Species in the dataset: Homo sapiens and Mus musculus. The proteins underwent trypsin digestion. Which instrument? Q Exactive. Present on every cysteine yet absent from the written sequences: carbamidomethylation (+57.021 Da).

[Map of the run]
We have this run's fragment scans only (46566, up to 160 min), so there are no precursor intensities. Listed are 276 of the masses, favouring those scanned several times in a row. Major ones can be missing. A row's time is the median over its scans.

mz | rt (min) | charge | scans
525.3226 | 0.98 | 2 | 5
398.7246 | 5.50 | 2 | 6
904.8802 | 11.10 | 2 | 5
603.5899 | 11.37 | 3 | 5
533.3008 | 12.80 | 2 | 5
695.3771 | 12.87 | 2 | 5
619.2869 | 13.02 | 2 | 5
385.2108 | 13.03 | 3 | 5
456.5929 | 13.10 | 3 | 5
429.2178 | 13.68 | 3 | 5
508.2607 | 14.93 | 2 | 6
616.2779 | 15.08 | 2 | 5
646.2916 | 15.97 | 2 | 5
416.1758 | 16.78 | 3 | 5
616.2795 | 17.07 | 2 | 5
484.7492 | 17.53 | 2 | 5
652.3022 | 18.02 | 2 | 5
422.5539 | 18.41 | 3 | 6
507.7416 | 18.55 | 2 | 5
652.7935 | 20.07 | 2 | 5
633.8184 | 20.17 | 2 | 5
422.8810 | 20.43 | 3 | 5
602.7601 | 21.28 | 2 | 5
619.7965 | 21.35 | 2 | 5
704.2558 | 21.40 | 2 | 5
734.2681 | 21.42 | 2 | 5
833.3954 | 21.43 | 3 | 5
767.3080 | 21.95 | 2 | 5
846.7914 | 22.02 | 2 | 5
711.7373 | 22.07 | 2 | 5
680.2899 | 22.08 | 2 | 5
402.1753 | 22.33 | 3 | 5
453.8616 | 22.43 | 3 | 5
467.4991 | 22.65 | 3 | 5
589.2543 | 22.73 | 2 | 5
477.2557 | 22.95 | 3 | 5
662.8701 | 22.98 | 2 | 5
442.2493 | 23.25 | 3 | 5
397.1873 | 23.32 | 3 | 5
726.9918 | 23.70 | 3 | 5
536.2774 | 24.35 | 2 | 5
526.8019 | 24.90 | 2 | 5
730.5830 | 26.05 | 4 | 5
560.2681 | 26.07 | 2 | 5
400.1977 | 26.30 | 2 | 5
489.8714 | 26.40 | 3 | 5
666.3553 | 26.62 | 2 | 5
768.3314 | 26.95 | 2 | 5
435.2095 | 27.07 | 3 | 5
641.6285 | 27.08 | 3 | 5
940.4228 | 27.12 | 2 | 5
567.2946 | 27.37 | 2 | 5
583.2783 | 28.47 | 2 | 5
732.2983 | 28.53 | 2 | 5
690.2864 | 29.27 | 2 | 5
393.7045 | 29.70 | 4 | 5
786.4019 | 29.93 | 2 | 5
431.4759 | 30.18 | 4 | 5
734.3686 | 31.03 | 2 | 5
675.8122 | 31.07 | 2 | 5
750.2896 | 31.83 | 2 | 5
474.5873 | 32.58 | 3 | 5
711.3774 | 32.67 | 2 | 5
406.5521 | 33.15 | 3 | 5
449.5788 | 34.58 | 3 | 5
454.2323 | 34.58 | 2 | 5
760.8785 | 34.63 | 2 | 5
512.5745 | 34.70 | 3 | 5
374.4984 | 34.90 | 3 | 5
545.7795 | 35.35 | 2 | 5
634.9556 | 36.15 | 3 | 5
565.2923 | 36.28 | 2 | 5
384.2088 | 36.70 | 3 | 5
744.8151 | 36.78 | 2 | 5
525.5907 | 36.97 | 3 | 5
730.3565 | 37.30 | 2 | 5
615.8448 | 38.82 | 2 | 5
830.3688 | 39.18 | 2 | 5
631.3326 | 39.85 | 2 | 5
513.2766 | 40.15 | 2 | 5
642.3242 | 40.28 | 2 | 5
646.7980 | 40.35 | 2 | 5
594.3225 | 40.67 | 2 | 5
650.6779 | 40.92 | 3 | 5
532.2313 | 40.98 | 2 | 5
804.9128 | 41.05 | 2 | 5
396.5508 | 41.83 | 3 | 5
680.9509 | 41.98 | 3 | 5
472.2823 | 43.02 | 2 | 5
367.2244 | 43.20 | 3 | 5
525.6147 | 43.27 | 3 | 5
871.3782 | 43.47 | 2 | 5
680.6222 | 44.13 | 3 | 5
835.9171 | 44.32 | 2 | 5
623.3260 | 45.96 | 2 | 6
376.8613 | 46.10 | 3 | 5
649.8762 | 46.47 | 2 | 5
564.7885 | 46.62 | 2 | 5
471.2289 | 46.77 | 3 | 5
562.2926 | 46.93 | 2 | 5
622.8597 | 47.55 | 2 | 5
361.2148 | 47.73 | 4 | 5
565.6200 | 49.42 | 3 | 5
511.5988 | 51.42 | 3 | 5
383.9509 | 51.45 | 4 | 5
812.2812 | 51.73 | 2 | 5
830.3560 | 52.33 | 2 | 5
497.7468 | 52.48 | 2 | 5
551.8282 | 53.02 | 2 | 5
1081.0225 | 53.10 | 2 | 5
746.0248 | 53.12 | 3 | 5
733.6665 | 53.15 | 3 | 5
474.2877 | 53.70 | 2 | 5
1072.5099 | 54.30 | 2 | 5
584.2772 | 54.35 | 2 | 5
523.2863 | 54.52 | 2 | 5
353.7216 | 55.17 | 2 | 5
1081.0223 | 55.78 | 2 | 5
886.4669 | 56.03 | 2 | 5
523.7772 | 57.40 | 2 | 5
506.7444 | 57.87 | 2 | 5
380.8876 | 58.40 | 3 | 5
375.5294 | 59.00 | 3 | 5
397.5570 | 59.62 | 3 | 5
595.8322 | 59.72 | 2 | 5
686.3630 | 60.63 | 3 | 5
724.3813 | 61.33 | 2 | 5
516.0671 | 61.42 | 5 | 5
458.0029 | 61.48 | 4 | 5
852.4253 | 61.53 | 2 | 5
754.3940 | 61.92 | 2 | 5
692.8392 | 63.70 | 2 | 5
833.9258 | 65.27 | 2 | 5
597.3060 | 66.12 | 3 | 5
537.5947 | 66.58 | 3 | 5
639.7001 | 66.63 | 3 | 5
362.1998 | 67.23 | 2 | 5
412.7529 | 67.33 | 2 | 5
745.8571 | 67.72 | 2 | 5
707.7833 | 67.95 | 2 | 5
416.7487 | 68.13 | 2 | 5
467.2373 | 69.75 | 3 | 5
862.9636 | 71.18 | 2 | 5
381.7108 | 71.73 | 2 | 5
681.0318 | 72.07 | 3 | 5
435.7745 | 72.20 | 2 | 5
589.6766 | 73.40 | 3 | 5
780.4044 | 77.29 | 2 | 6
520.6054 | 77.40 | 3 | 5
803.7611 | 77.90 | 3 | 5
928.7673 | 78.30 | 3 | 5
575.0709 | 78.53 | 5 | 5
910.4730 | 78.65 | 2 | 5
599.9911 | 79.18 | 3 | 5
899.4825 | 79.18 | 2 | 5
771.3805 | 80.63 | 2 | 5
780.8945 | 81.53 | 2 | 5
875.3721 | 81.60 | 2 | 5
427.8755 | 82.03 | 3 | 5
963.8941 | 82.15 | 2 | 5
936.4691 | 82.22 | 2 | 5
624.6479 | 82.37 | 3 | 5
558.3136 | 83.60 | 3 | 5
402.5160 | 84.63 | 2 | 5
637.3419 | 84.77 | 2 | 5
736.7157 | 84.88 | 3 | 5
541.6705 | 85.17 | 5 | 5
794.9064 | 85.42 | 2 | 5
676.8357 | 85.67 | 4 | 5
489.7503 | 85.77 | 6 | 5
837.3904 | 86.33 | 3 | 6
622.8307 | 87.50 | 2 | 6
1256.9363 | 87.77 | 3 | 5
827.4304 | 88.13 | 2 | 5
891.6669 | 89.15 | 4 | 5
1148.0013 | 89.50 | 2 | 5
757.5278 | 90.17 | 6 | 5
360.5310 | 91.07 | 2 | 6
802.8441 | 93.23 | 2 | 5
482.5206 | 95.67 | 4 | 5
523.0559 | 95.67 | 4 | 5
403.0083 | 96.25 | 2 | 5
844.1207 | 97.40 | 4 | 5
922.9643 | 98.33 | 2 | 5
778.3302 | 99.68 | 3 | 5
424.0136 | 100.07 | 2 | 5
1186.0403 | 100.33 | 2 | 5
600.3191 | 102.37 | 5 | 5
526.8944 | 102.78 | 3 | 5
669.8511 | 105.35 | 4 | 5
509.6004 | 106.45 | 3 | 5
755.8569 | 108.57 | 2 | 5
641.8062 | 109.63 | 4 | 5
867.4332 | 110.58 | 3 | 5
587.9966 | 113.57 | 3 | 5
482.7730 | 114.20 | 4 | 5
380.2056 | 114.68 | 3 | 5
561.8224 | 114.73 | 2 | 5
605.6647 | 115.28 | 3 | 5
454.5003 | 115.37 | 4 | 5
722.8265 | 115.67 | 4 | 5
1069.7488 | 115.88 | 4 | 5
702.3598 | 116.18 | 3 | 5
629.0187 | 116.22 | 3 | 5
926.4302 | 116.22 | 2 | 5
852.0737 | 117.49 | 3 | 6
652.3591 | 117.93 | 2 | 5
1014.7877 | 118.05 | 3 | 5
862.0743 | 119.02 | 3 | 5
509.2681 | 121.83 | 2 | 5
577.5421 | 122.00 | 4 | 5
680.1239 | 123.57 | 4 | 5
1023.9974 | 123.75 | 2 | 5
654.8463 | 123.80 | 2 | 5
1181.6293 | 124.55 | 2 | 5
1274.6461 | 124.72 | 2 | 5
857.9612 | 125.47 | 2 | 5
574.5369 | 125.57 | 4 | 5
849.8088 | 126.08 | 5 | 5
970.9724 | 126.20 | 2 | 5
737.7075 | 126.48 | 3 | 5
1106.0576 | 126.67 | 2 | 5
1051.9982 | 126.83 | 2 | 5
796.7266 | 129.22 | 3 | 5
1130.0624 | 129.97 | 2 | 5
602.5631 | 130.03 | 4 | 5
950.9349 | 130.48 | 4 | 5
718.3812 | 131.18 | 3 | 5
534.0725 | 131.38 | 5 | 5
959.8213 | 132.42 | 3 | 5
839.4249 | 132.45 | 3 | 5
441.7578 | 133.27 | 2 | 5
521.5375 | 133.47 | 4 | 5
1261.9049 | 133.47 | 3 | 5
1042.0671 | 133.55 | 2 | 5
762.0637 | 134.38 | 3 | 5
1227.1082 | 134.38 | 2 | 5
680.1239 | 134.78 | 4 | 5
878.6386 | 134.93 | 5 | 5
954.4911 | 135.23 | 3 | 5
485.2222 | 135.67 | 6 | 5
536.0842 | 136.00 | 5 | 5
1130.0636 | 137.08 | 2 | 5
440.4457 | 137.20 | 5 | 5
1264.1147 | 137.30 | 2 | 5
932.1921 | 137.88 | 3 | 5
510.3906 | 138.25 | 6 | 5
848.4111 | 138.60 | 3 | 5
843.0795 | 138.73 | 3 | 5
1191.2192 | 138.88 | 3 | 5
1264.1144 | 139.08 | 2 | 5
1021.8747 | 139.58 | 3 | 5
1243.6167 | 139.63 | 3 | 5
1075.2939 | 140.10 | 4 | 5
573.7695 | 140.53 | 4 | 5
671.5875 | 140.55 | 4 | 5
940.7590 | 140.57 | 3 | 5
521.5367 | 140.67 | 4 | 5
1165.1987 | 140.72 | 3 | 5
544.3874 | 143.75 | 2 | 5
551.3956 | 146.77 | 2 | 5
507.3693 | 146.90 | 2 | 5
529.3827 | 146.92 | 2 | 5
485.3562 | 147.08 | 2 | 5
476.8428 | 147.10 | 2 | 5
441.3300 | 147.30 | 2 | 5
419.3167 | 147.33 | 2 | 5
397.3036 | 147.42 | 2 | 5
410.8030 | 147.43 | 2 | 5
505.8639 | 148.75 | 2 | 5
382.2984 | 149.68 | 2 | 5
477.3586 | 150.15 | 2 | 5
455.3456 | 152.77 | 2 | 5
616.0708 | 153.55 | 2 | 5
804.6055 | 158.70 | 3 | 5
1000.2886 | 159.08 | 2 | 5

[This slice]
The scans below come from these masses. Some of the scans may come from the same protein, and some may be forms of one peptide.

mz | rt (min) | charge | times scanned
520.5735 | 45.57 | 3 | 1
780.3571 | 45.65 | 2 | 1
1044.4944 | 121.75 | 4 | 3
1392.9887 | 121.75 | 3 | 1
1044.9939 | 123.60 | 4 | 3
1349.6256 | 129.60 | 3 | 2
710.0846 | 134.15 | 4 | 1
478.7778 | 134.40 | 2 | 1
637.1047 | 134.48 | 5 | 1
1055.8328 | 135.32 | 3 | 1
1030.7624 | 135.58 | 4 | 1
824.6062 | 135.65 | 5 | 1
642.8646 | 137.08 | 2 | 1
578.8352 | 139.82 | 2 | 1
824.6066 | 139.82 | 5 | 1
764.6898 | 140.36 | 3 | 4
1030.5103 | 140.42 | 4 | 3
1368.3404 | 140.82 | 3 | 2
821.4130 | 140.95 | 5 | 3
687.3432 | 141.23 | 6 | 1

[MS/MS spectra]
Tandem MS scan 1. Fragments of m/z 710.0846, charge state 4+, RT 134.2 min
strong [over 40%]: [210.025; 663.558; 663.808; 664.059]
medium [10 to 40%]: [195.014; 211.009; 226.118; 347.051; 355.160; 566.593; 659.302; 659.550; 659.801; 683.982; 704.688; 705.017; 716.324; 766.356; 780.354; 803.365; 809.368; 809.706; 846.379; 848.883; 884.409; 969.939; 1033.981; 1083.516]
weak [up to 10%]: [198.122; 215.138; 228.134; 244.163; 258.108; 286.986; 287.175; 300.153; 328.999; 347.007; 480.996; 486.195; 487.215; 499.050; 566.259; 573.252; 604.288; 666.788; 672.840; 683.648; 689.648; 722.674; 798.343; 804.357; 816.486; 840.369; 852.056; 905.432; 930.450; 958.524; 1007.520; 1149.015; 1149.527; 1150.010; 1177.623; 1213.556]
Top candidate: VSPQEMVQEIHQVLMDREDTCHR (very strong, 99%)
Protein: Clustered mitochondria protein homolog (Cluh, Q5SW19, Mus musculus)
Annotation:
355.160 → internal PQE
487.215 → y7^2
566.259 → y13^3
566.593 → y13^3 iso1
573.252 → y4
663.558 → y21^4
663.808 → y21^4 iso1
664.059 → y21^4 iso2
666.788 → y10^2
689.648 → y16^3
716.324 → y11^2
722.674 → y17^3
766.356 → y18^3
780.354 → y12^2
809.368 → y19^3
809.706 → y19^3 iso1
840.369 → y13-NH3^2
848.883 → y13^2
852.056 → y20^3
884.409 → y21^3
905.432 → y14^2
969.939 → y15^2
1033.981 → y16^2
1083.516 → y17^2
1149.015 → y18^2
1149.527 → y18^2 iso1
1213.556 → y19^2

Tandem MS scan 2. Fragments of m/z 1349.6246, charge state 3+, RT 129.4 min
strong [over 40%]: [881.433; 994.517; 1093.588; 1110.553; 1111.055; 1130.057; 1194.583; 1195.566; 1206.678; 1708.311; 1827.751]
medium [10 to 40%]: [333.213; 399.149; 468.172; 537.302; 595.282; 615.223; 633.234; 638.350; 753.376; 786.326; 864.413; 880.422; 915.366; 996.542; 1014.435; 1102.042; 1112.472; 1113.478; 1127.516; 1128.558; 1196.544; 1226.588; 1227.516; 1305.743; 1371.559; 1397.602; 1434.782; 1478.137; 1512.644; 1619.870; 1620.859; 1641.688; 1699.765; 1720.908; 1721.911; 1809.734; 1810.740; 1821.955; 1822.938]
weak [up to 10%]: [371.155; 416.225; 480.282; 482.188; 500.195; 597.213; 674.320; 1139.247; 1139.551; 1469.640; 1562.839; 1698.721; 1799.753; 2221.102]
Top candidate: EEGTSEPPREN(deam)GLDEGEPGDETTGQEVIVIQDTGFSVK (strong, 85%) or other (very weak, 15%)
Protein: Clustered mitochondria protein homolog (Cluh, Q5SW19, Mus musculus)
Annotation:
333.213 → y3
399.149 → b4-H2O
480.282 → y4
500.195 → internal PGDET
537.302 → y5
595.282 → internal PPREN(deam)
615.223 → b6-H2O
633.234 → b6
638.350 → y6
753.376 → y7
864.413 → y8-NH3
881.433 → y8
994.517 → y9
1093.588 → y10
1102.042 → y21-NH3^2
1110.553 → y21^2
1111.055 → y21^2 iso1
1194.583 → y23-H2O^2
1206.678 → y11
1227.516 → b11
1305.743 → y12
1371.559 → b26^2
1434.782 → y13
1512.644 → b14
1562.839 → y14
1619.870 → y15
1620.859 → y15 iso1
1641.688 → b15
1698.721 → b16
1720.908 → y16
1721.911 → y16 iso1
1799.753 → a17
1809.734 → b17-H2O
1810.740 → b17-NH3
1821.955 → y17
1827.751 → b17

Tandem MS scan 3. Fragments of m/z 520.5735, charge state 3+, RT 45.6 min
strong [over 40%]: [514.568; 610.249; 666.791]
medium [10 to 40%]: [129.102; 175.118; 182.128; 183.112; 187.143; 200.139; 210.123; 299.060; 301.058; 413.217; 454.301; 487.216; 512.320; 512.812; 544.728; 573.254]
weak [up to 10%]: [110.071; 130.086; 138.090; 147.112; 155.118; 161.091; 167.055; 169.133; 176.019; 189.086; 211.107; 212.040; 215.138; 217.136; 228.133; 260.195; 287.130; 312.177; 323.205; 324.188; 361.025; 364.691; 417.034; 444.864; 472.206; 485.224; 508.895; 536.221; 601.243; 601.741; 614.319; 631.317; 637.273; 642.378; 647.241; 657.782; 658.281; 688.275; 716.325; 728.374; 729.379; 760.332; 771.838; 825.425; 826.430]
Compared with scan 1, the neutral mass is about 1277.61 Da lighter. Shared peaks include that scan's y4, y7^2, y10^2 and y11^2.
Top candidate: QVLMDREDTCHR (very strong, 99%)
Protein: Clustered mitochondria protein homolog (Cluh, Q5SW19, Mus musculus)
Annotation:
110.071 → immonium H
175.118 → y1
200.139 → a2
210.123 → b2-H2O
211.107 → b2-NH3
228.133 → b2
287.130 → y4^2
312.177 → y2
323.205 → b3-H2O
324.188 → b3-NH3
444.864 → y10^3
472.206 → y3
485.224 → b8-H2O^2
487.216 → y7^2
514.568 → parent-H2O^3
536.221 → y8-NH3^2
544.728 → y8^2
573.254 → y4
601.243 → y9-H2O^2
601.741 → y9-NH3^2
610.249 → y9^2
657.782 → y10-H2O^2
658.281 → y10-NH3^2
666.791 → y10^2
688.275 → y5
716.325 → y11^2

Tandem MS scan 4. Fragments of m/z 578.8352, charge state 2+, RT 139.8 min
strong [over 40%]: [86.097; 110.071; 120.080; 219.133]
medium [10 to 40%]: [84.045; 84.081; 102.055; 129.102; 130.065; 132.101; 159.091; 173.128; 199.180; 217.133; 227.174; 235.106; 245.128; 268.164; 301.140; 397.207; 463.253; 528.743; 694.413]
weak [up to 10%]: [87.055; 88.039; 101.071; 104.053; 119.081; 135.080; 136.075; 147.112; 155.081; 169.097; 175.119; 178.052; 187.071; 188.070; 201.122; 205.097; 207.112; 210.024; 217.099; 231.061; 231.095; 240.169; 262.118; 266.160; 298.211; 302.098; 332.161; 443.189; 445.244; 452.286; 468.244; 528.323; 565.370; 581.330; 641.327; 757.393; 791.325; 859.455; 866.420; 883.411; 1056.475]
Top candidate: ILAPGIEPFSL (very strong, 99%)
Protein: Clustered mitochondria protein homolog (Cluh, Q5SW19, Mus musculus)
Annotation:
84.045 → immonium E-H2O
86.097 → immonium L/I
102.055 → immonium E
120.080 → immonium F
132.101 → y1
155.081 → internal PG
169.097 → internal AP
199.180 → a2
201.122 → y2-H2O
207.112 → internal FS-CO
217.133 → internal PF-CO
219.133 → y2
227.174 → b2
235.106 → internal FS
245.128 → internal PF
268.164 → internal PGI
298.211 → b3
332.161 → internal PFS
397.207 → internal PGIE
445.244 → y4-H2O
452.286 → b5
463.253 → y4
565.370 → b6
641.327 → internal PGIEPF
694.413 → b7
859.455 → y8

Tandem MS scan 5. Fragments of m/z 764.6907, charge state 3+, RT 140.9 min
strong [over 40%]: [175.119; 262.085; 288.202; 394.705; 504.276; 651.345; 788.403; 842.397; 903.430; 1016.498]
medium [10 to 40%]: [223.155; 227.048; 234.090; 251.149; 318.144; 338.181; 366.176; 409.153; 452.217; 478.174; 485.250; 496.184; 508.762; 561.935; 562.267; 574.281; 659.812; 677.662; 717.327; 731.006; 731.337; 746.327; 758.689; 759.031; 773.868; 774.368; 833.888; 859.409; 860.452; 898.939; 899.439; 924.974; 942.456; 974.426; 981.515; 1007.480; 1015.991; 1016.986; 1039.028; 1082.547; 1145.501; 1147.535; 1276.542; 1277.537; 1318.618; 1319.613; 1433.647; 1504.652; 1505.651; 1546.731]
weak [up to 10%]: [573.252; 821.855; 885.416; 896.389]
Top candidate: TCFSLHLDGNMLDHFSELR (very strong, 99%)
Protein: Clustered mitochondria protein homolog (Cluh, Q5SW19, Mus musculus)
Annotation:
175.119 → y1
223.155 → internal LH-CO
234.090 → a2
251.149 → internal LH
262.085 → b2
288.202 → y2
338.181 → internal SLH
366.176 → internal HLD
394.705 → y6^2
409.153 → b3
452.217 → y7^2
478.174 → b4-H2O
485.250 → internal FSLH
496.184 → b4
504.276 → y4
508.762 → y8^2
573.252 → b10^2
574.281 → y9^2
651.345 → y5
659.812 → y11^2
677.662 → y17^3
717.327 → y12^2
731.006 → y18^3
731.337 → y18^3 iso1
746.327 → b6
758.689 → parent-H2O^3
773.868 → y13^2
774.368 → y13^2 iso1
788.403 → y6
833.888 → y14-NH3^2
842.397 → y14^2
859.409 → b7
885.416 → y7-H2O
898.939 → y15^2
899.439 → y15^2 iso1
903.430 → y7
942.456 → y16^2
1007.480 → y17-NH3^2
1015.991 → y17^2
1016.498 → y17^2 iso1
1145.501 → b10
1276.542 → b11
1277.537 → b11 iso1
1318.618 → y11
1319.613 → y11 iso1
1433.647 → y12
1504.652 → b13
1505.651 → b13 iso1
1546.731 → y13

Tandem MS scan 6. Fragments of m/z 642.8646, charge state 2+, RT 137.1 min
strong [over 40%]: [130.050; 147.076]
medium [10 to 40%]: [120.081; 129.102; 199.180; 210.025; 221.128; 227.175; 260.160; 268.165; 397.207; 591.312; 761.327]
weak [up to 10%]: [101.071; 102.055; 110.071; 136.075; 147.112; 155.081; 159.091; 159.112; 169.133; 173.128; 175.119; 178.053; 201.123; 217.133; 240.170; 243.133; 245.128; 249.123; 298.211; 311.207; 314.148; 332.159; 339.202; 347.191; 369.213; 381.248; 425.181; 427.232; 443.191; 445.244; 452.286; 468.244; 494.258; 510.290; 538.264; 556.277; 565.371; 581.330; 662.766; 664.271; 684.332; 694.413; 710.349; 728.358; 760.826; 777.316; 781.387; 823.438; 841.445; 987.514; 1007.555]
Compared with scan 4, the neutral mass is about 128.06 Da heavier. Recurring here: scan 4's b2, b3, b5, b6 and b7. Moved by the same mass: scan 4's y1 to 260.160 (y2 here), y2 to 347.191 (y3 here), y4 to 591.312 (y5 here), y8 to 987.514 (y9 here).
Top candidate: ILAPGIEPFSLQ (very strong, 99%)
Protein: Clustered mitochondria protein homolog (Cluh, Q5SW19, Mus musculus)
Annotation:
101.071 → immonium Q
102.055 → immonium E
120.081 → immonium F
130.050 → y1-NH3
147.076 → y1
155.081 → internal PG
173.128 → internal SL-CO
199.180 → a2
201.123 → internal SL
217.133 → internal PF-CO
227.175 → b2
243.133 → y2-NH3
245.128 → internal PF
260.160 → y2
268.165 → internal PGI
298.211 → b3
314.148 → internal PFS-H2O
332.159 → internal PFS
339.202 → internal LAPG
347.191 → y3
397.207 → internal PGIE
445.244 → internal PFSL
452.286 → b5
494.258 → y4
565.371 → b6
591.312 → y5
694.413 → b7
987.514 → y9
1007.555 → b10-H2O

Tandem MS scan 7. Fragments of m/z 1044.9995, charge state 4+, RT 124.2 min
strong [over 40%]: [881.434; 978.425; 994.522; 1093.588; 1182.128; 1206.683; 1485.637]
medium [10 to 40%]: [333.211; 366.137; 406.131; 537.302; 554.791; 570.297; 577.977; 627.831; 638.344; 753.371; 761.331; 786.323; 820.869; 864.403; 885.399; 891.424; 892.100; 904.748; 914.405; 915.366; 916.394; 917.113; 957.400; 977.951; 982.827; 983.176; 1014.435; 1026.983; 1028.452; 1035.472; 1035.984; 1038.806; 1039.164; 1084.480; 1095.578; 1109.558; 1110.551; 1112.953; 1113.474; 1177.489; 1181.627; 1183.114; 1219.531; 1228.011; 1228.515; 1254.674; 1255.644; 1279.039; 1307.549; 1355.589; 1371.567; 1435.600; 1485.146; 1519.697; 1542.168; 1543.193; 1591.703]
Top candidate: KEEGTSEPPREN(deam)GLDEGEPGDETTGQEVIVIQDTGFSVK selected as M+2 (strong, 90%)
Protein: Clustered mitochondria protein homolog (Cluh, Q5SW19, Mus musculus)
Annotation:
333.211 → y3
537.302 → y5
638.344 → y6
753.371 → y7
761.331 → b7
820.869 → b15^2
864.403 → y8-NH3
881.434 → y8
885.399 → b16^2
914.405 → b26^3
957.400 → b27^3
978.425 → b18^2
994.522 → y9
1093.588 → y10
1110.551 → y21^2
1177.489 → b22^2
1206.683 → y11
1219.531 → b23-NH3^2
1228.011 → b23^2
1228.515 → b23^2 iso1
1355.589 → b12
1435.600 → b27^2
1485.146 → b28^2
1485.637 → b28^2 iso1

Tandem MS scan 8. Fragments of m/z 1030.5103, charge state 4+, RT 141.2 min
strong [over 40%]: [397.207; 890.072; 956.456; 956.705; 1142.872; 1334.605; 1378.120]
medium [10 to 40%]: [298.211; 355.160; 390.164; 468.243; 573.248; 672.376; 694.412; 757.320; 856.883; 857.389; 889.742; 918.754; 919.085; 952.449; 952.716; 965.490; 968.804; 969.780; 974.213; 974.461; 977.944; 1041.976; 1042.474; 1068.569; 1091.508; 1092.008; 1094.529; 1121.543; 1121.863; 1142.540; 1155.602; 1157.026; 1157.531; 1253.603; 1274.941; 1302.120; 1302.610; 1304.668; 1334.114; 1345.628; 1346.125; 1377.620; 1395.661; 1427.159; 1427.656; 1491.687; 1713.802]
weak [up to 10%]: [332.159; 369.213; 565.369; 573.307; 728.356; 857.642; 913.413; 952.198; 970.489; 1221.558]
Compared with scan 6, the neutral mass is about 2834.30 Da heavier. The peaks in common include that scan's b3, b6 and b7.
Top candidate: ILAPGIEPFSLQVSPQEMVQEIHQVLM(ox)DREDTCHR (strong, 90%)
Protein: Clustered mitochondria protein homolog (Cluh, Q5SW19, Mus musculus)
Annotation:
298.211 → b3
332.159 → internal PFS
355.160 → internal PQE
397.207 → internal PGIE
565.369 → b6
573.248 → y4
694.412 → b7
856.883 → y13^2
857.389 → y20^3
889.742 → y21^3
890.072 → y21^3 iso1
913.413 → y14^2
918.754 → y22^3
919.085 → y22^3 iso1
977.944 → y15^2
1041.976 → y16^2
1042.474 → y16^2 iso1
1091.508 → y17^2
1092.008 → y17^2 iso1
1142.540 → y28^3
1157.026 → y18^2
1157.531 → y18^2 iso1
1221.558 → y19^2
1334.114 → y21^2
1334.605 → y21^2 iso1
1345.628 → y22-CH4SO^2
1346.125 → y22-CH4SO^2 iso1
1377.620 → y22^2
1378.120 → y22^2 iso1
1427.159 → y23^2
1427.656 → y23^2 iso1

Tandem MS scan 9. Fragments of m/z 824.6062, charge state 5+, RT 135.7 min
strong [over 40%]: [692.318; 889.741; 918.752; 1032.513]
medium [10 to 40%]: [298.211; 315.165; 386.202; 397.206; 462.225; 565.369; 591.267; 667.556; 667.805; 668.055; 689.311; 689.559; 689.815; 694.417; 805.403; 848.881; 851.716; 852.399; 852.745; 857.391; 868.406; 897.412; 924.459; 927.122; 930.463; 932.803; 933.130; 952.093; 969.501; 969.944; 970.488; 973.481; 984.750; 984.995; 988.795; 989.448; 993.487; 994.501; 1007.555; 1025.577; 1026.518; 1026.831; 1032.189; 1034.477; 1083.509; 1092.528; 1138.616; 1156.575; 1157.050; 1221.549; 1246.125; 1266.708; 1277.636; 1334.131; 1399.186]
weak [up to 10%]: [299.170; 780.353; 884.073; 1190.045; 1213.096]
Same neutral mass as scan 8, at another charge, but 6 min earlier. A modification may sit on another residue here, which would move the fragments between the two sites. Shared peaks include that scan's b3, b6, b7, y19^2, y20^3, y21^3 and y22^3.
Top candidate: ILAPGIEPFSLQVSPQEM(ox)VQEIHQVLMDREDTCHR (strong, 90%)
Protein: Clustered mitochondria protein homolog (Cluh, Q5SW19, Mus musculus)
Annotation:
298.211 → b3
397.206 → internal PGIE
565.369 → b6
694.417 → b7
780.353 → y12^2
848.881 → y13^2
857.391 → y20^3
889.741 → y21^3
918.752 → y22^3
969.944 → y15^2
1007.555 → b10-H2O
1025.577 → b10
1083.509 → y17^2
1221.549 → y19^2
1266.708 → b12
Probably co-isolated: TVNALEIELQAQHNLRDSLENTLTESEAR, 4+, precursor 824.42. Ions: b3 315.165, b4 386.202, y6 692.318, y7 805.403

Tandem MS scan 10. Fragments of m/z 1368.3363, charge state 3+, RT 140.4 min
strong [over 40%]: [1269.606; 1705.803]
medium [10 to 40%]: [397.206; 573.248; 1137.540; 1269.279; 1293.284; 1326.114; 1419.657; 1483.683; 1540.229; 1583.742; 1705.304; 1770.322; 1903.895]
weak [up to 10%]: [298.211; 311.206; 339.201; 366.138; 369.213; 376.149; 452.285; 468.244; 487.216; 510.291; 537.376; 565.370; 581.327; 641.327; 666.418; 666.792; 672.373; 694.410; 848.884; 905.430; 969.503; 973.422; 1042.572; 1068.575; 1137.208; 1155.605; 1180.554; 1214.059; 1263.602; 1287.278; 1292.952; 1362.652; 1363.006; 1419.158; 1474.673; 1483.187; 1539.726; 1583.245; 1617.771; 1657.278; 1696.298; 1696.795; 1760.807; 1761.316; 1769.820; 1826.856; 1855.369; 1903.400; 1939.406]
Relative to scan 9, this peptide measures about 16.01 Da lighter. Recurring here: that scan's b3, b6, b7 and y13^2.
Top candidate: ILAPGIEPFSLQVSPQEMVQEIHQVLMDREDTCHR (strong, 90%)
Protein: Clustered mitochondria protein homolog (Cluh, Q5SW19, Mus musculus)
Annotation:
298.211 → b3
339.201 → internal LAPG
397.206 → internal PGIE
452.285 → b5
487.216 → y7^2
537.376 → a6
565.370 → b6
641.327 → internal PGIEPF
666.418 → a7
666.792 → y10^2
672.373 → internal PFSLQV
694.410 → b7
848.884 → y13^2
905.430 → y14^2
973.422 → y7
1269.279 → y32^3
1292.952 → y33^3
1326.114 → y21^2
1362.652 → parent-NH3^3
1419.158 → y23^2
1419.657 → y23^2 iso1
1474.673 → y24-NH3^2
1483.187 → y24^2
1483.683 → y24^2 iso1
1539.726 → y25^2
1540.229 → y25^2 iso1
1583.245 → y26^2
1583.742 → y26^2 iso1
1696.298 → y28-H2O^2
1696.795 → y28-H2O^2 iso1
1705.304 → y28^2
1705.803 → y28^2 iso1
1760.807 → y29-H2O^2
1761.316 → y29-NH3^2
1769.820 → y29^2
1770.322 → y29^2 iso1
1903.400 → y32^2
1903.895 → y32^2 iso1

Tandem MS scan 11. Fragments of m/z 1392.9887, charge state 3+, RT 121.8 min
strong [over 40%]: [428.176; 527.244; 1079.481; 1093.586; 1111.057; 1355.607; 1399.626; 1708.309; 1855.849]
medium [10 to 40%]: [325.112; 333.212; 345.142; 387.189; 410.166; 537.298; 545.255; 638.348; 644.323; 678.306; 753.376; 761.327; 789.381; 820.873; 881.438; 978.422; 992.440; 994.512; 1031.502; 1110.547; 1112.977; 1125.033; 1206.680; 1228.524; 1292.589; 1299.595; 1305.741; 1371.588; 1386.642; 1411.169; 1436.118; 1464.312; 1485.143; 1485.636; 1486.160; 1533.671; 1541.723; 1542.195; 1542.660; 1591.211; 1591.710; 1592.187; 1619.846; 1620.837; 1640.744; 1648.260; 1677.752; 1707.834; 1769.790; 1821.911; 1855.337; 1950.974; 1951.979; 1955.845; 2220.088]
Top candidate: KEEGTSEPPREN(deam)GLDEGEPGDETTGQEVIVIQDTGFSVK selected as M+2 (strong, 90%)
Protein: Clustered mitochondria protein homolog (Cluh, Q5SW19, Mus musculus)
Annotation:
333.212 → y3
345.142 → internal QDT
387.189 → b3
527.244 → b5-H2O
537.298 → y5
545.255 → b5
638.348 → y6
678.306 → b12^2
753.376 → y7
761.327 → b7
820.873 → b15^2
881.438 → y8
978.422 → b18^2
994.512 → y9
1093.586 → y10
1110.547 → y21^2
1111.057 → y21^2 iso1
1112.977 → b21^2
1206.680 → y11
1305.741 → y12
1355.607 → b12
1386.642 → parent-NH3^3
1485.143 → b28^2
1485.636 → b28^2 iso1
1591.211 → b30^2
1591.710 → b30^2 iso1
1619.846 → y15
1620.837 → y15 iso1
1640.744 → b15
1707.834 → y32^2
1769.790 → b16
1950.974 → y18
1951.979 → y18 iso1
1955.845 → b18
2220.088 → y21

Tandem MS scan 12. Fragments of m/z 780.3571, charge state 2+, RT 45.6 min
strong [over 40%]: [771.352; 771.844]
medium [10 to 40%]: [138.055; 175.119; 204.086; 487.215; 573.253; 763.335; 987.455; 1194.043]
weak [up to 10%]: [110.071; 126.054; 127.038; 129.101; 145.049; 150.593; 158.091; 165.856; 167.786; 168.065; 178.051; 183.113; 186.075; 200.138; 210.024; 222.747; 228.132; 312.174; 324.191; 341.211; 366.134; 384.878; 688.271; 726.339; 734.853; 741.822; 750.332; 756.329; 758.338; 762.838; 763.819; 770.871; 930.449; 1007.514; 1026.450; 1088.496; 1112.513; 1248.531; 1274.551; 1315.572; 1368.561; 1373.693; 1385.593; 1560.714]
The same neutral mass as scan 3, at another charge and at about the same time. Shared peaks include that scan's b2, y1, y2, y4, y5 and y7^2.
Top candidate: QVLMDREDTCHR (very strong, 99%)
Protein: Clustered mitochondria protein homolog (Cluh, Q5SW19, Mus musculus)
Annotation:
110.071 → immonium H
158.091 → y1-NH3
175.119 → y1
200.138 → a2
228.132 → b2
312.174 → y2
324.191 → b3-NH3
487.215 → y7^2
573.253 → y4
688.271 → y5
771.352 → parent-H2O^2
771.844 → parent-NH3^2
987.455 → b8
1088.496 → b9
1248.531 → b10
1368.561 → b11-NH3
1385.593 → b11

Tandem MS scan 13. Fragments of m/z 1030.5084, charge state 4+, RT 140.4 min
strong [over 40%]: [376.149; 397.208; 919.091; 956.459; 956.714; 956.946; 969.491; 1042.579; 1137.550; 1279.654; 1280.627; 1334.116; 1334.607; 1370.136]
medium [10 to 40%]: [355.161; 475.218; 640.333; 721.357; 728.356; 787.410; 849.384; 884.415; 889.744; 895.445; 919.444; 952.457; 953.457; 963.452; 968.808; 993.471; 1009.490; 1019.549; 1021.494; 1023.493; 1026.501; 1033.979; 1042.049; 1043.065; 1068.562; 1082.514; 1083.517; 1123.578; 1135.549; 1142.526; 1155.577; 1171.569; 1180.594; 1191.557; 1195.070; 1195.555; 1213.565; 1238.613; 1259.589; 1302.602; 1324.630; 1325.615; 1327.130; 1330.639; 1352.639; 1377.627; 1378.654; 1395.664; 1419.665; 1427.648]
Top candidate: ILAPGIEPFSLQVSPQEM(ox)VQEIHQVLMDREDTCHR (very weak, 35%) or other (moderate, 65%)
Protein: Clustered mitochondria protein homolog (Cluh, Q5SW19, Mus musculus), if the peptide is right
Annotation:
889.744 → y21^3
1033.979 → y16^2
1083.517 → y17^2
1325.615 → y21-NH3^2
1334.116 → y21^2
1334.607 → y21^2 iso1
1377.627 → y22^2

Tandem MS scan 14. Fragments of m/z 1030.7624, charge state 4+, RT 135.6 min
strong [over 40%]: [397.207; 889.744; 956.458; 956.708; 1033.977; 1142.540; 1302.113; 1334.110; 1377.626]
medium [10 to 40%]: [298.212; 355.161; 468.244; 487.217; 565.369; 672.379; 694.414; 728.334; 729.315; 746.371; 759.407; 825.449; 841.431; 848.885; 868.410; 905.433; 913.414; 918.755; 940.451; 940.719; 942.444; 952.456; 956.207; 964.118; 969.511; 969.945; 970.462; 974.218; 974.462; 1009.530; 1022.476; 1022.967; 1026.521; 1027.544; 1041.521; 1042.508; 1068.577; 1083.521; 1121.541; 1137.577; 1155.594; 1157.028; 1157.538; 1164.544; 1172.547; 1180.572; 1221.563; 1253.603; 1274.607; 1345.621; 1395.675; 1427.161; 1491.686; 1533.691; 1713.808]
Top candidate: ILAPGIEPFSLQVSPQEM(ox)VQEIHQVLMDREDTCHR selected as M+1 (strong, 85%) or other (very weak, 15%)
Protein: Clustered mitochondria protein homolog (Cluh, Q5SW19, Mus musculus)
Annotation:
298.212 → b3
355.161 → internal PQE
397.207 → internal PGIE
487.217 → y7^2
565.369 → b6
694.414 → b7
848.885 → y13^2
889.744 → y21^3
905.433 → y14^2
918.755 → y22^3
956.207 → y32^4
956.458 → y32^4 iso1
956.708 → y32^4 iso2
969.945 → y15^2
1033.977 → y16^2
1083.521 → y17^2
1142.540 → y28^3
1157.028 → y18^2
1157.538 → y18^2 iso1
1221.563 → y19^2
1274.607 → y32^3
1302.113 → y21-CH4SO^2
1334.110 → y21^2
1345.621 → y22-CH4SO^2
1377.626 → y22^2
1427.161 → y23^2

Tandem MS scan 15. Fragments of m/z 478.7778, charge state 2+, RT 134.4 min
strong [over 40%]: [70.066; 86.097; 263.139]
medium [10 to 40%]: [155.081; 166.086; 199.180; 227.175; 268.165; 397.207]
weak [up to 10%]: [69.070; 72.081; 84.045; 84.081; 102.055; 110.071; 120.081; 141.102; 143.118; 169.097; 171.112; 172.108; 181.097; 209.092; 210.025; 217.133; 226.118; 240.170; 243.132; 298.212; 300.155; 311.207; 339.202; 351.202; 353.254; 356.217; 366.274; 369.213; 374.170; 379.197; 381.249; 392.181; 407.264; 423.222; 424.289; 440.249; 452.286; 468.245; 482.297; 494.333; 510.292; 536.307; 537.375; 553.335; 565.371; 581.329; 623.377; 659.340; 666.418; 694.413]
Against scan 4, the neutral mass is about 200.11 Da lighter. The peaks in common include that scan's b2, b3, b5, b6 and b7. Moved by the same mass: that scan's y4 to 263.139 (y2 here), y8 to 659.340 (y6 here).
Top candidate: ILAPGIEPF (very strong, 99%)
Protein: Clustered mitochondria protein homolog (Cluh, Q5SW19, Mus musculus)
Annotation:
70.066 → immonium P
84.045 → immonium E-H2O
86.097 → immonium L/I
102.055 → immonium E
120.081 → immonium F
141.102 → internal AP-CO
143.118 → internal GI-CO
155.081 → internal PG
166.086 → y1
169.097 → internal AP
171.112 → internal GI
199.180 → a2
226.118 → internal APG
227.175 → b2
243.132 → internal IE
263.139 → y2
268.165 → internal PGI
298.212 → b3
300.155 → internal GIE
339.202 → internal LAPG
374.170 → y3-H2O
392.181 → y3
397.207 → internal PGIE
424.289 → a5
452.286 → b5
537.375 → a6
565.371 → b6
659.340 → y6
666.418 → a7
694.413 → b7

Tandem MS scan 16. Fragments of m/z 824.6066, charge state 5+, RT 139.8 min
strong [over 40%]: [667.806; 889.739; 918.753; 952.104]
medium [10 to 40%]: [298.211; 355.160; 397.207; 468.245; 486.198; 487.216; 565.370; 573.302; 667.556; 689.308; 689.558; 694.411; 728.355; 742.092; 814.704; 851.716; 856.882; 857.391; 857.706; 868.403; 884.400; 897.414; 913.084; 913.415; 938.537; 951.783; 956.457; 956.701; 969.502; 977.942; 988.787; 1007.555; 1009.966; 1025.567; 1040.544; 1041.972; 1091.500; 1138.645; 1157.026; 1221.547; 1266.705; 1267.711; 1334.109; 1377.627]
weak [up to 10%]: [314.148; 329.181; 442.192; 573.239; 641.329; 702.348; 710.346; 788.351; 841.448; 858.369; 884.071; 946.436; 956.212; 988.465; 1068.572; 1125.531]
Same precursor as scan 9, but 4 min later. A modification may sit on another residue here, which would move the fragments between the two sites. Recurring here: scan 9's b6, b7, b10, b12, y19^2, y20^3, y21^3 and y22^3.
Top candidate: ILAPGIEPFSLQVSPQEMVQEIHQVLM(ox)DREDTCHR (very strong, 98%)
Protein: Clustered mitochondria protein homolog (Cluh, Q5SW19, Mus musculus)
Annotation:
298.211 → b3
329.181 → internal SLQ
355.160 → internal PQE
397.207 → internal PGIE
442.192 → internal SPQE
486.198 → internal PQEM
487.216 → y7^2
565.370 → b6
573.302 → internal PFSLQ
641.329 → internal PGIEPF
694.411 → b7
788.351 → y12^2
814.704 → y19^3
856.882 → y13^2
857.391 → y20^3
889.739 → y21^3
913.415 → y14^2
918.753 → y22^3
938.537 → b9
951.783 → y23^3
977.942 → y15^2
1007.555 → b10-H2O
1025.567 → b10
1041.972 → y16^2
1091.500 → y17^2
1138.645 → b11
1157.026 → y18^2
1221.547 → y19^2
1266.705 → b12
1267.711 → b12 iso1
1334.109 → y21^2
1377.627 → y22^2

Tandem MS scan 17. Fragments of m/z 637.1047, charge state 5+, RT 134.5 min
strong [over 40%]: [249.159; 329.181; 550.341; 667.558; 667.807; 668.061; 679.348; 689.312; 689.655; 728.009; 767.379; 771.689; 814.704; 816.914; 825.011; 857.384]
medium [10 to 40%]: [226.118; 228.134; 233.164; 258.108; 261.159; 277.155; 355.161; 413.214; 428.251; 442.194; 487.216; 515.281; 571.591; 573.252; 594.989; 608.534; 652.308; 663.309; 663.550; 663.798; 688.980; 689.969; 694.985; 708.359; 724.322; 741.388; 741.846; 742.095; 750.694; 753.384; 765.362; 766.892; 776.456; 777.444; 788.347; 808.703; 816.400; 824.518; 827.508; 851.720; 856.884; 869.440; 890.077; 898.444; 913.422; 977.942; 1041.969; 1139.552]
Compared with scan 16, this peptide measures about 937.51 Da lighter. Shared peaks include scan 16's y7^2, y12^2, y13^2, y14^2, y15^2, y16^2, y19^3 and y20^3.
Top candidate: SLQVSPQEMVQEIHQVLM(ox)DREDTCHR (very strong, 98%)
Protein: Clustered mitochondria protein homolog (Cluh, Q5SW19, Mus musculus)
Annotation:
329.181 → b3
355.161 → internal PQE
428.251 → b4
442.194 → internal SPQE
487.216 → y7^2
515.281 → b5
571.591 → y13^3
573.252 → y4
652.308 → y15^3
694.985 → y16^3
724.322 → y11^2
728.009 → y17^3
771.689 → y18^3
788.347 → y12^2
814.704 → y19^3
856.884 → y13^2
857.384 → y20^3
869.440 → b8
913.422 → y14^2
977.942 → y15^2
1041.969 → y16^2

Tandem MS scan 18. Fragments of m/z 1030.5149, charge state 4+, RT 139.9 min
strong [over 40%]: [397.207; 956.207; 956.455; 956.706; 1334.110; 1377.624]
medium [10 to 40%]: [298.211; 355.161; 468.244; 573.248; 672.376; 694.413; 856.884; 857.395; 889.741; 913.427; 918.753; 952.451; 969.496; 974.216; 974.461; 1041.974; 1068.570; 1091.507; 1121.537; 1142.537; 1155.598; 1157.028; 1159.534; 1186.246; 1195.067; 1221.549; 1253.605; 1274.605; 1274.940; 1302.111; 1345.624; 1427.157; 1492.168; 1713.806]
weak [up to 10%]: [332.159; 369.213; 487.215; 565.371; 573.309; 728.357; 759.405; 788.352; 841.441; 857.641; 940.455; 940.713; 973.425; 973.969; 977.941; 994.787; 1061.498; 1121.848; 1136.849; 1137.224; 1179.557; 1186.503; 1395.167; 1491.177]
The same precursor as scan 8. Recurring here: that scan's y19^2, y20^3, y21^2, y21^3, y22^2, y22^3, y23^2 and y28^3.
Top candidate: ILAPGIEPFSLQVSPQEMVQEIHQVLM(ox)DREDTCHR (strong, 90%)
Protein: Clustered mitochondria protein homolog (Cluh, Q5SW19, Mus musculus)
Annotation:
298.211 → b3
332.159 → internal PFS
355.161 → internal PQE
397.207 → internal PGIE
487.215 → y7^2
565.371 → b6
573.248 → y4
694.413 → b7
788.352 → y12^2
856.884 → y13^2
857.395 → y20^3
889.741 → y21^3
913.427 → y14^2
918.753 → y22^3
956.207 → y32^4
956.455 → y32^4 iso1
956.706 → y32^4 iso2
973.425 → y7
973.969 → y33^4
974.216 → y33^4 iso1
974.461 → y33^4 iso2
977.941 → y15^2
1041.974 → y16^2
1091.507 → y17^2
1142.537 → y28^3
1157.028 → y18^2
1221.549 → y19^2
1274.605 → y32^3
1274.940 → y32^3 iso1
1302.111 → y21-CH4SO^2
1334.110 → y21^2
1345.624 → y22-CH4SO^2
1377.624 → y22^2
1427.157 → y23^2
1491.177 → y24^2

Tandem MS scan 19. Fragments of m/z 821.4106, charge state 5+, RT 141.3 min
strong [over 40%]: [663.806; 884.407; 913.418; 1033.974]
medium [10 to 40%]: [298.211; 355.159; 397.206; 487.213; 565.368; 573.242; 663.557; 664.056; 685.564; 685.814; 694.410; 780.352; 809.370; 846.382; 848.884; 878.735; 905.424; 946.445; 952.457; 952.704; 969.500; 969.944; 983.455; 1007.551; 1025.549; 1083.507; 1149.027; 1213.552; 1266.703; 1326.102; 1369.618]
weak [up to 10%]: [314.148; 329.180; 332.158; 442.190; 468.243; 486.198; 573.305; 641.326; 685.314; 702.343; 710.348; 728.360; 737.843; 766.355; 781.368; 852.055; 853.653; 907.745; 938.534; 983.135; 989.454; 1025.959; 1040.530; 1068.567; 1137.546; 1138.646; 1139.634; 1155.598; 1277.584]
Same neutral mass as scan 10, at another charge. Shared peaks include scan 10's b3, b6, b7, y7^2, y13^2, y14^2 and y21^2.
Top candidate: ILAPGIEPFSLQVSPQEMVQEIHQVLMDREDTCHR (very strong, 99%)
Protein: Clustered mitochondria protein homolog (Cluh, Q5SW19, Mus musculus)
Annotation:
298.211 → b3
314.148 → internal PFS-H2O
329.180 → internal SLQ
332.158 → internal PFS
355.159 → internal PQE
397.206 → internal PGIE
442.190 → internal SPQE
486.198 → internal PQEM
487.213 → y7^2
565.368 → b6
641.326 → internal PGIEPF
694.410 → b7
766.355 → y18^3
780.352 → y12^2
809.370 → y19^3
848.884 → y13^2
852.055 → y20^3
884.407 → y21^3
905.424 → y14^2
913.418 → y22^3
938.534 → b9
946.445 → y23^3
969.944 → y15^2
1007.551 → b10-H2O
1033.974 → y16^2
1083.507 → y17^2
1138.646 → b11
1149.027 → y18^2
1213.552 → y19^2
1266.703 → b12
1277.584 → y20^2
1326.102 → y21^2
1369.618 → y22^2

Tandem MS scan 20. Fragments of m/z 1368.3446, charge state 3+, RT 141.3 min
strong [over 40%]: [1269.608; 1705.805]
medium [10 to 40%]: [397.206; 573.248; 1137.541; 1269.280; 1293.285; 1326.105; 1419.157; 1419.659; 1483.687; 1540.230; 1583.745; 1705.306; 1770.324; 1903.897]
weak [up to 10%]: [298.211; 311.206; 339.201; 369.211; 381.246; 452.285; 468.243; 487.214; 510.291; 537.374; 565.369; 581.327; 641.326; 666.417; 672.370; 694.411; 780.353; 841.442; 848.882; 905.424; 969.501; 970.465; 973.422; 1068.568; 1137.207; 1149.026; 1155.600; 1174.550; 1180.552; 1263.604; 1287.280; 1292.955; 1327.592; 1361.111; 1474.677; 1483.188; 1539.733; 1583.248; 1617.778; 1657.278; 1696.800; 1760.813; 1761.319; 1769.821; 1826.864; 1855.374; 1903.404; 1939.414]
The same neutral mass as scan 19, at another charge and at about the same time. Shared peaks include that scan's b6, b7, y7^2, y12^2, y13^2, y14^2, y18^2 and y21^2.
Top candidate: ILAPGIEPFSLQVSPQEMVQEIHQVLMDREDTCHR (strong, 90%)
Protein: Clustered mitochondria protein homolog (Cluh, Q5SW19, Mus musculus)
Annotation:
298.211 → b3
339.201 → internal LAPG
397.206 → internal PGIE
452.285 → b5
487.214 → y7^2
537.374 → a6
565.369 → b6
641.326 → internal PGIEPF
666.417 → a7
672.370 → internal PFSLQV
694.411 → b7
780.353 → y12^2
848.882 → y13^2
905.424 → y14^2
973.422 → y7
1149.026 → y18^2
1292.955 → y33^3
1326.105 → y21^2
1361.111 → y22-NH3^2
1419.157 → y23^2
1419.659 → y23^2 iso1
1474.677 → y24-NH3^2
1483.188 → y24^2
1483.687 → y24^2 iso1
1539.733 → y25^2
1540.230 → y25^2 iso1
1583.248 → y26^2
1583.745 → y26^2 iso1
1696.800 → y28-NH3^2
1705.306 → y28^2
1705.805 → y28^2 iso1
1760.813 → y29-H2O^2
1761.319 → y29-NH3^2
1769.821 → y29^2
1770.324 → y29^2 iso1
1903.404 → y32^2

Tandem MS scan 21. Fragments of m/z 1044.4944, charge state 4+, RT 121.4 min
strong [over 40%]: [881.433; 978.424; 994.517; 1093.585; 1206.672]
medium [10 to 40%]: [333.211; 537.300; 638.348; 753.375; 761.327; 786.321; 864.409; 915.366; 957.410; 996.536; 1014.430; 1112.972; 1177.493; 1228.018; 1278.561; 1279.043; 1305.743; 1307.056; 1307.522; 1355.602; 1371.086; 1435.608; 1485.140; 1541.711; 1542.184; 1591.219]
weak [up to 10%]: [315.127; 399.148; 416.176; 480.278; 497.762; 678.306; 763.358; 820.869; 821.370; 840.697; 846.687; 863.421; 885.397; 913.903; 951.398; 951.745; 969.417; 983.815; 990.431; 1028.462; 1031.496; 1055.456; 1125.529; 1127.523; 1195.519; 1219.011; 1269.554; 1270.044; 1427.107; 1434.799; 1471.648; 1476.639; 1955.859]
Compared with scan 2, the neutral mass is about 128.10 Da heavier. Shared peaks include scan 2's y6, y7, y8, y9, y10, y11, y12 and y13. Shifted by that mass, divided by the ion's charge: that scan's b6 to 761.327 (b7 here), b11 to 1355.602 (b12 here), b17 to 1955.859 (b18 here), b26^2 to 1435.608 (b27^2 here).
Top candidate: KEEGTSEPPREN(deam)GLDEGEPGDETTGQEVIVIQDTGFSVK (strong, 90%)
Protein: Clustered mitochondria protein homolog (Cluh, Q5SW19, Mus musculus)
Annotation:
315.127 → internal GQE
333.211 → y3
399.148 → internal EPGD
416.176 → internal TGQE
480.278 → y4
497.762 → y9^2
537.300 → y5
638.348 → y6
678.306 → b12^2
753.375 → y7
761.327 → b7
763.358 → b14^2
820.869 → b15^2
821.370 → b15^2 iso1
863.421 → y8-H2O
864.409 → y8-NH3
881.433 → y8
885.397 → b16^2
913.903 → b17^2
957.410 → b27^3
969.417 → b18-H2O^2
978.424 → b18^2
990.431 → b28^3
994.517 → y9
1055.456 → b20^2
1093.585 → y10
1112.972 → b21^2
1177.493 → b22^2
1206.672 → y11
1219.011 → b23-H2O^2
1228.018 → b23^2
1269.554 → b24-H2O^2
1270.044 → b24-NH3^2
1305.743 → y12
1307.056 → b25^2
1355.602 → b12
1371.086 → b26^2
1427.107 → b27-NH3^2
1434.799 → y13
1435.608 → b27^2
1476.639 → b28-NH3^2
1485.140 → b28^2
1591.219 → b30^2
1955.859 → b18

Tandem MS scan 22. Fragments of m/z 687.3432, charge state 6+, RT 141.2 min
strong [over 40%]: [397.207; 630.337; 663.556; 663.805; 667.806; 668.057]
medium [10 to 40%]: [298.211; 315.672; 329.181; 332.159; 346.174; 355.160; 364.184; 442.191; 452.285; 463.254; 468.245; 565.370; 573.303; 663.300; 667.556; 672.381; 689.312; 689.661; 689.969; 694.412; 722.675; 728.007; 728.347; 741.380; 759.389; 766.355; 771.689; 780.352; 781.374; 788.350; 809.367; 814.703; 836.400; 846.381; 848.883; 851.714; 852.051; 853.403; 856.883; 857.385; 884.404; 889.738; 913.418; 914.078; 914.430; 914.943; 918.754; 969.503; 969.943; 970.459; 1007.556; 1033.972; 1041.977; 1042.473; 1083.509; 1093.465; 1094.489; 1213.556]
Same neutral mass as scan 8, at another charge and at about the same time. A modification may sit on another residue here, which would move the fragments between the two sites. Shared peaks include that scan's b3, b6, b7, y20^3, y21^3 and y22^3.
Top candidate: ILAPGIEPFSLQVSPQEM(ox)VQEIHQVLMDREDTCHR (moderate, 80%) or ILAPGIEPFSLQVSPQEMVQEIHQVLM(ox)DREDTCHR (very weak, 5%)
Protein: Clustered mitochondria protein homolog (Cluh, Q5SW19, Mus musculus)
Annotation for the first candidate:
298.211 → b3
329.181 → internal SLQ
332.159 → internal PFS
355.160 → internal PQE
397.207 → internal PGIE
442.191 → internal SPQE
452.285 → b5
565.370 → b6
573.303 → internal PFSLQ
694.412 → b7
722.675 → y17^3
771.689 → y18^3
780.352 → y12^2
814.703 → y19^3
848.883 → y13^2
857.385 → y20^3
889.738 → y21^3
918.754 → y22^3
969.943 → y15^2
1007.556 → b10-H2O
1033.972 → y16^2
1083.509 → y17^2

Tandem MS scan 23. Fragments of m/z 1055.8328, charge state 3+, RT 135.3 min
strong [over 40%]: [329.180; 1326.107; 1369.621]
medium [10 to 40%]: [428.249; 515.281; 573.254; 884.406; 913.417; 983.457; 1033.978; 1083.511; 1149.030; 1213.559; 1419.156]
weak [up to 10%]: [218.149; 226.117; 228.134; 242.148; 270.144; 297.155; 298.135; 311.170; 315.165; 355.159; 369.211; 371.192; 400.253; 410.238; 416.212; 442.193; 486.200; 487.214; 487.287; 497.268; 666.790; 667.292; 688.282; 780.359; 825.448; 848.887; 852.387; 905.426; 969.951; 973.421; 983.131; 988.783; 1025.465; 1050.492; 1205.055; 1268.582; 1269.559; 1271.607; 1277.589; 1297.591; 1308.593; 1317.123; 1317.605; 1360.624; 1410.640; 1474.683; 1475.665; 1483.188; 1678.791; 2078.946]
Relative to scan 17, the neutral mass is about 16.01 Da lighter. The peaks in common include that scan's b3, b4, b5, y4 and y7^2. Moved by the same mass, divided by the ion's charge: that scan's y12^2 to 780.359, y13^2 to 848.887, y14^2 to 905.426, y15^2 to 969.951, y16^2 to 1033.978.
Top candidate: SLQVSPQEMVQEIHQVLMDREDTCHR (very strong, 99%)
Protein: Clustered mitochondria protein homolog (Cluh, Q5SW19, Mus musculus)
Annotation:
226.117 → internal PQ
228.134 → internal QV
242.148 → internal LQ
297.155 → internal QVS-H2O
311.170 → b3-H2O
315.165 → internal QVS
329.180 → b3
355.159 → internal PQE
371.192 → internal QEI
400.253 → a4
410.238 → b4-H2O
428.249 → b4
442.193 → internal SPQE
486.200 → internal PQEM
487.214 → y7^2
487.287 → a5
497.268 → b5-H2O
515.281 → b5
573.254 → y4
666.790 → y10^2
667.292 → y10^2 iso1
688.282 → y5
780.359 → y12^2
848.887 → y13^2
905.426 → y14^2
969.951 → y15^2
973.421 → y7
983.457 → b9-NH3
1025.465 → y16-NH3^2
1033.978 → y16^2
1083.511 → y17^2
1149.030 → y18^2
1213.559 → y19^2
1268.582 → y20-H2O^2
1277.589 → y20^2
1317.605 → y21-NH3^2
1326.107 → y21^2
1360.624 → y22-H2O^2
1369.621 → y22^2
1410.640 → y23-NH3^2
1419.156 → y23^2
1474.683 → y24-NH3^2
1483.188 → y24^2

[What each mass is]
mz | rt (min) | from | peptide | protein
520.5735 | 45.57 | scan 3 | QVLMDREDTCHR | Cluh
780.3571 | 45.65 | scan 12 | QVLMDREDTCHR | Cluh
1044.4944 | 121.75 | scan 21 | KEEGTSEPPREN(deam)GLDEGEPGDETTGQEVIVIQDTGFSVK | Cluh
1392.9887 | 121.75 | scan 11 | KEEGTSEPPREN(deam)GLDEGEPGDETTGQEVIVIQDTGFSVK selected as M+2 | Cluh
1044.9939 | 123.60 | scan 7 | KEEGTSEPPREN(deam)GLDEGEPGDETTGQEVIVIQDTGFSVK selected as M+2 | Cluh
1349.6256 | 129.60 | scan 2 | EEGTSEPPREN(deam)GLDEGEPGDETTGQEVIVIQDTGFSVK | Cluh
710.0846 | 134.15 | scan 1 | VSPQEMVQEIHQVLMDREDTCHR | Cluh
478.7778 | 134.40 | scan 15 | ILAPGIEPF | Cluh
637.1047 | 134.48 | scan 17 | SLQVSPQEMVQEIHQVLM(ox)DREDTCHR | Cluh
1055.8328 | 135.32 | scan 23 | SLQVSPQEMVQEIHQVLMDREDTCHR | Cluh
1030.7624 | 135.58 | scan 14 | ILAPGIEPFSLQVSPQEM(ox)VQEIHQVLMDREDTCHR selected as M+1 | Cluh
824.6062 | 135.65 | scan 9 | ILAPGIEPFSLQVSPQEM(ox)VQEIHQVLMDREDTCHR | Cluh
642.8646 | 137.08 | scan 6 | ILAPGIEPFSLQ | Cluh
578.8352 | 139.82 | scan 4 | ILAPGIEPFSL | Cluh
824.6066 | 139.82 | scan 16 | ILAPGIEPFSLQVSPQEMVQEIHQVLM(ox)DREDTCHR | Cluh
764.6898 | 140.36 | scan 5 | TCFSLHLDGNMLDHFSELR | Cluh
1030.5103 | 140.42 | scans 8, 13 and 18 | ILAPGIEPFSLQVSPQEMVQEIHQVLM(ox)DREDTCHR | Cluh
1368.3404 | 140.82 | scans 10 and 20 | ILAPGIEPFSLQVSPQEMVQEIHQVLMDREDTCHR | Cluh
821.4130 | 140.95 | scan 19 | ILAPGIEPFSLQVSPQEMVQEIHQVLMDREDTCHR | Cluh
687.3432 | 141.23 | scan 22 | ILAPGIEPFSLQVSPQEM(ox)VQEIHQVLMDREDTCHR (site uncertain) | Cluh

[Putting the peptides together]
- Scans 1, 2, 3, 4, 5, 6, 7, 8, 9, 10, 11, 12, 14, 15, 16, 17, 18, 19, 20, 21, 22 and 23: 10 peptides of Clustered mitochondria protein homolog (Cluh, Q5SW19, Mus musculus). These scans cover residues 13-105 of its 1315 residues. Scan 13 may belong here too.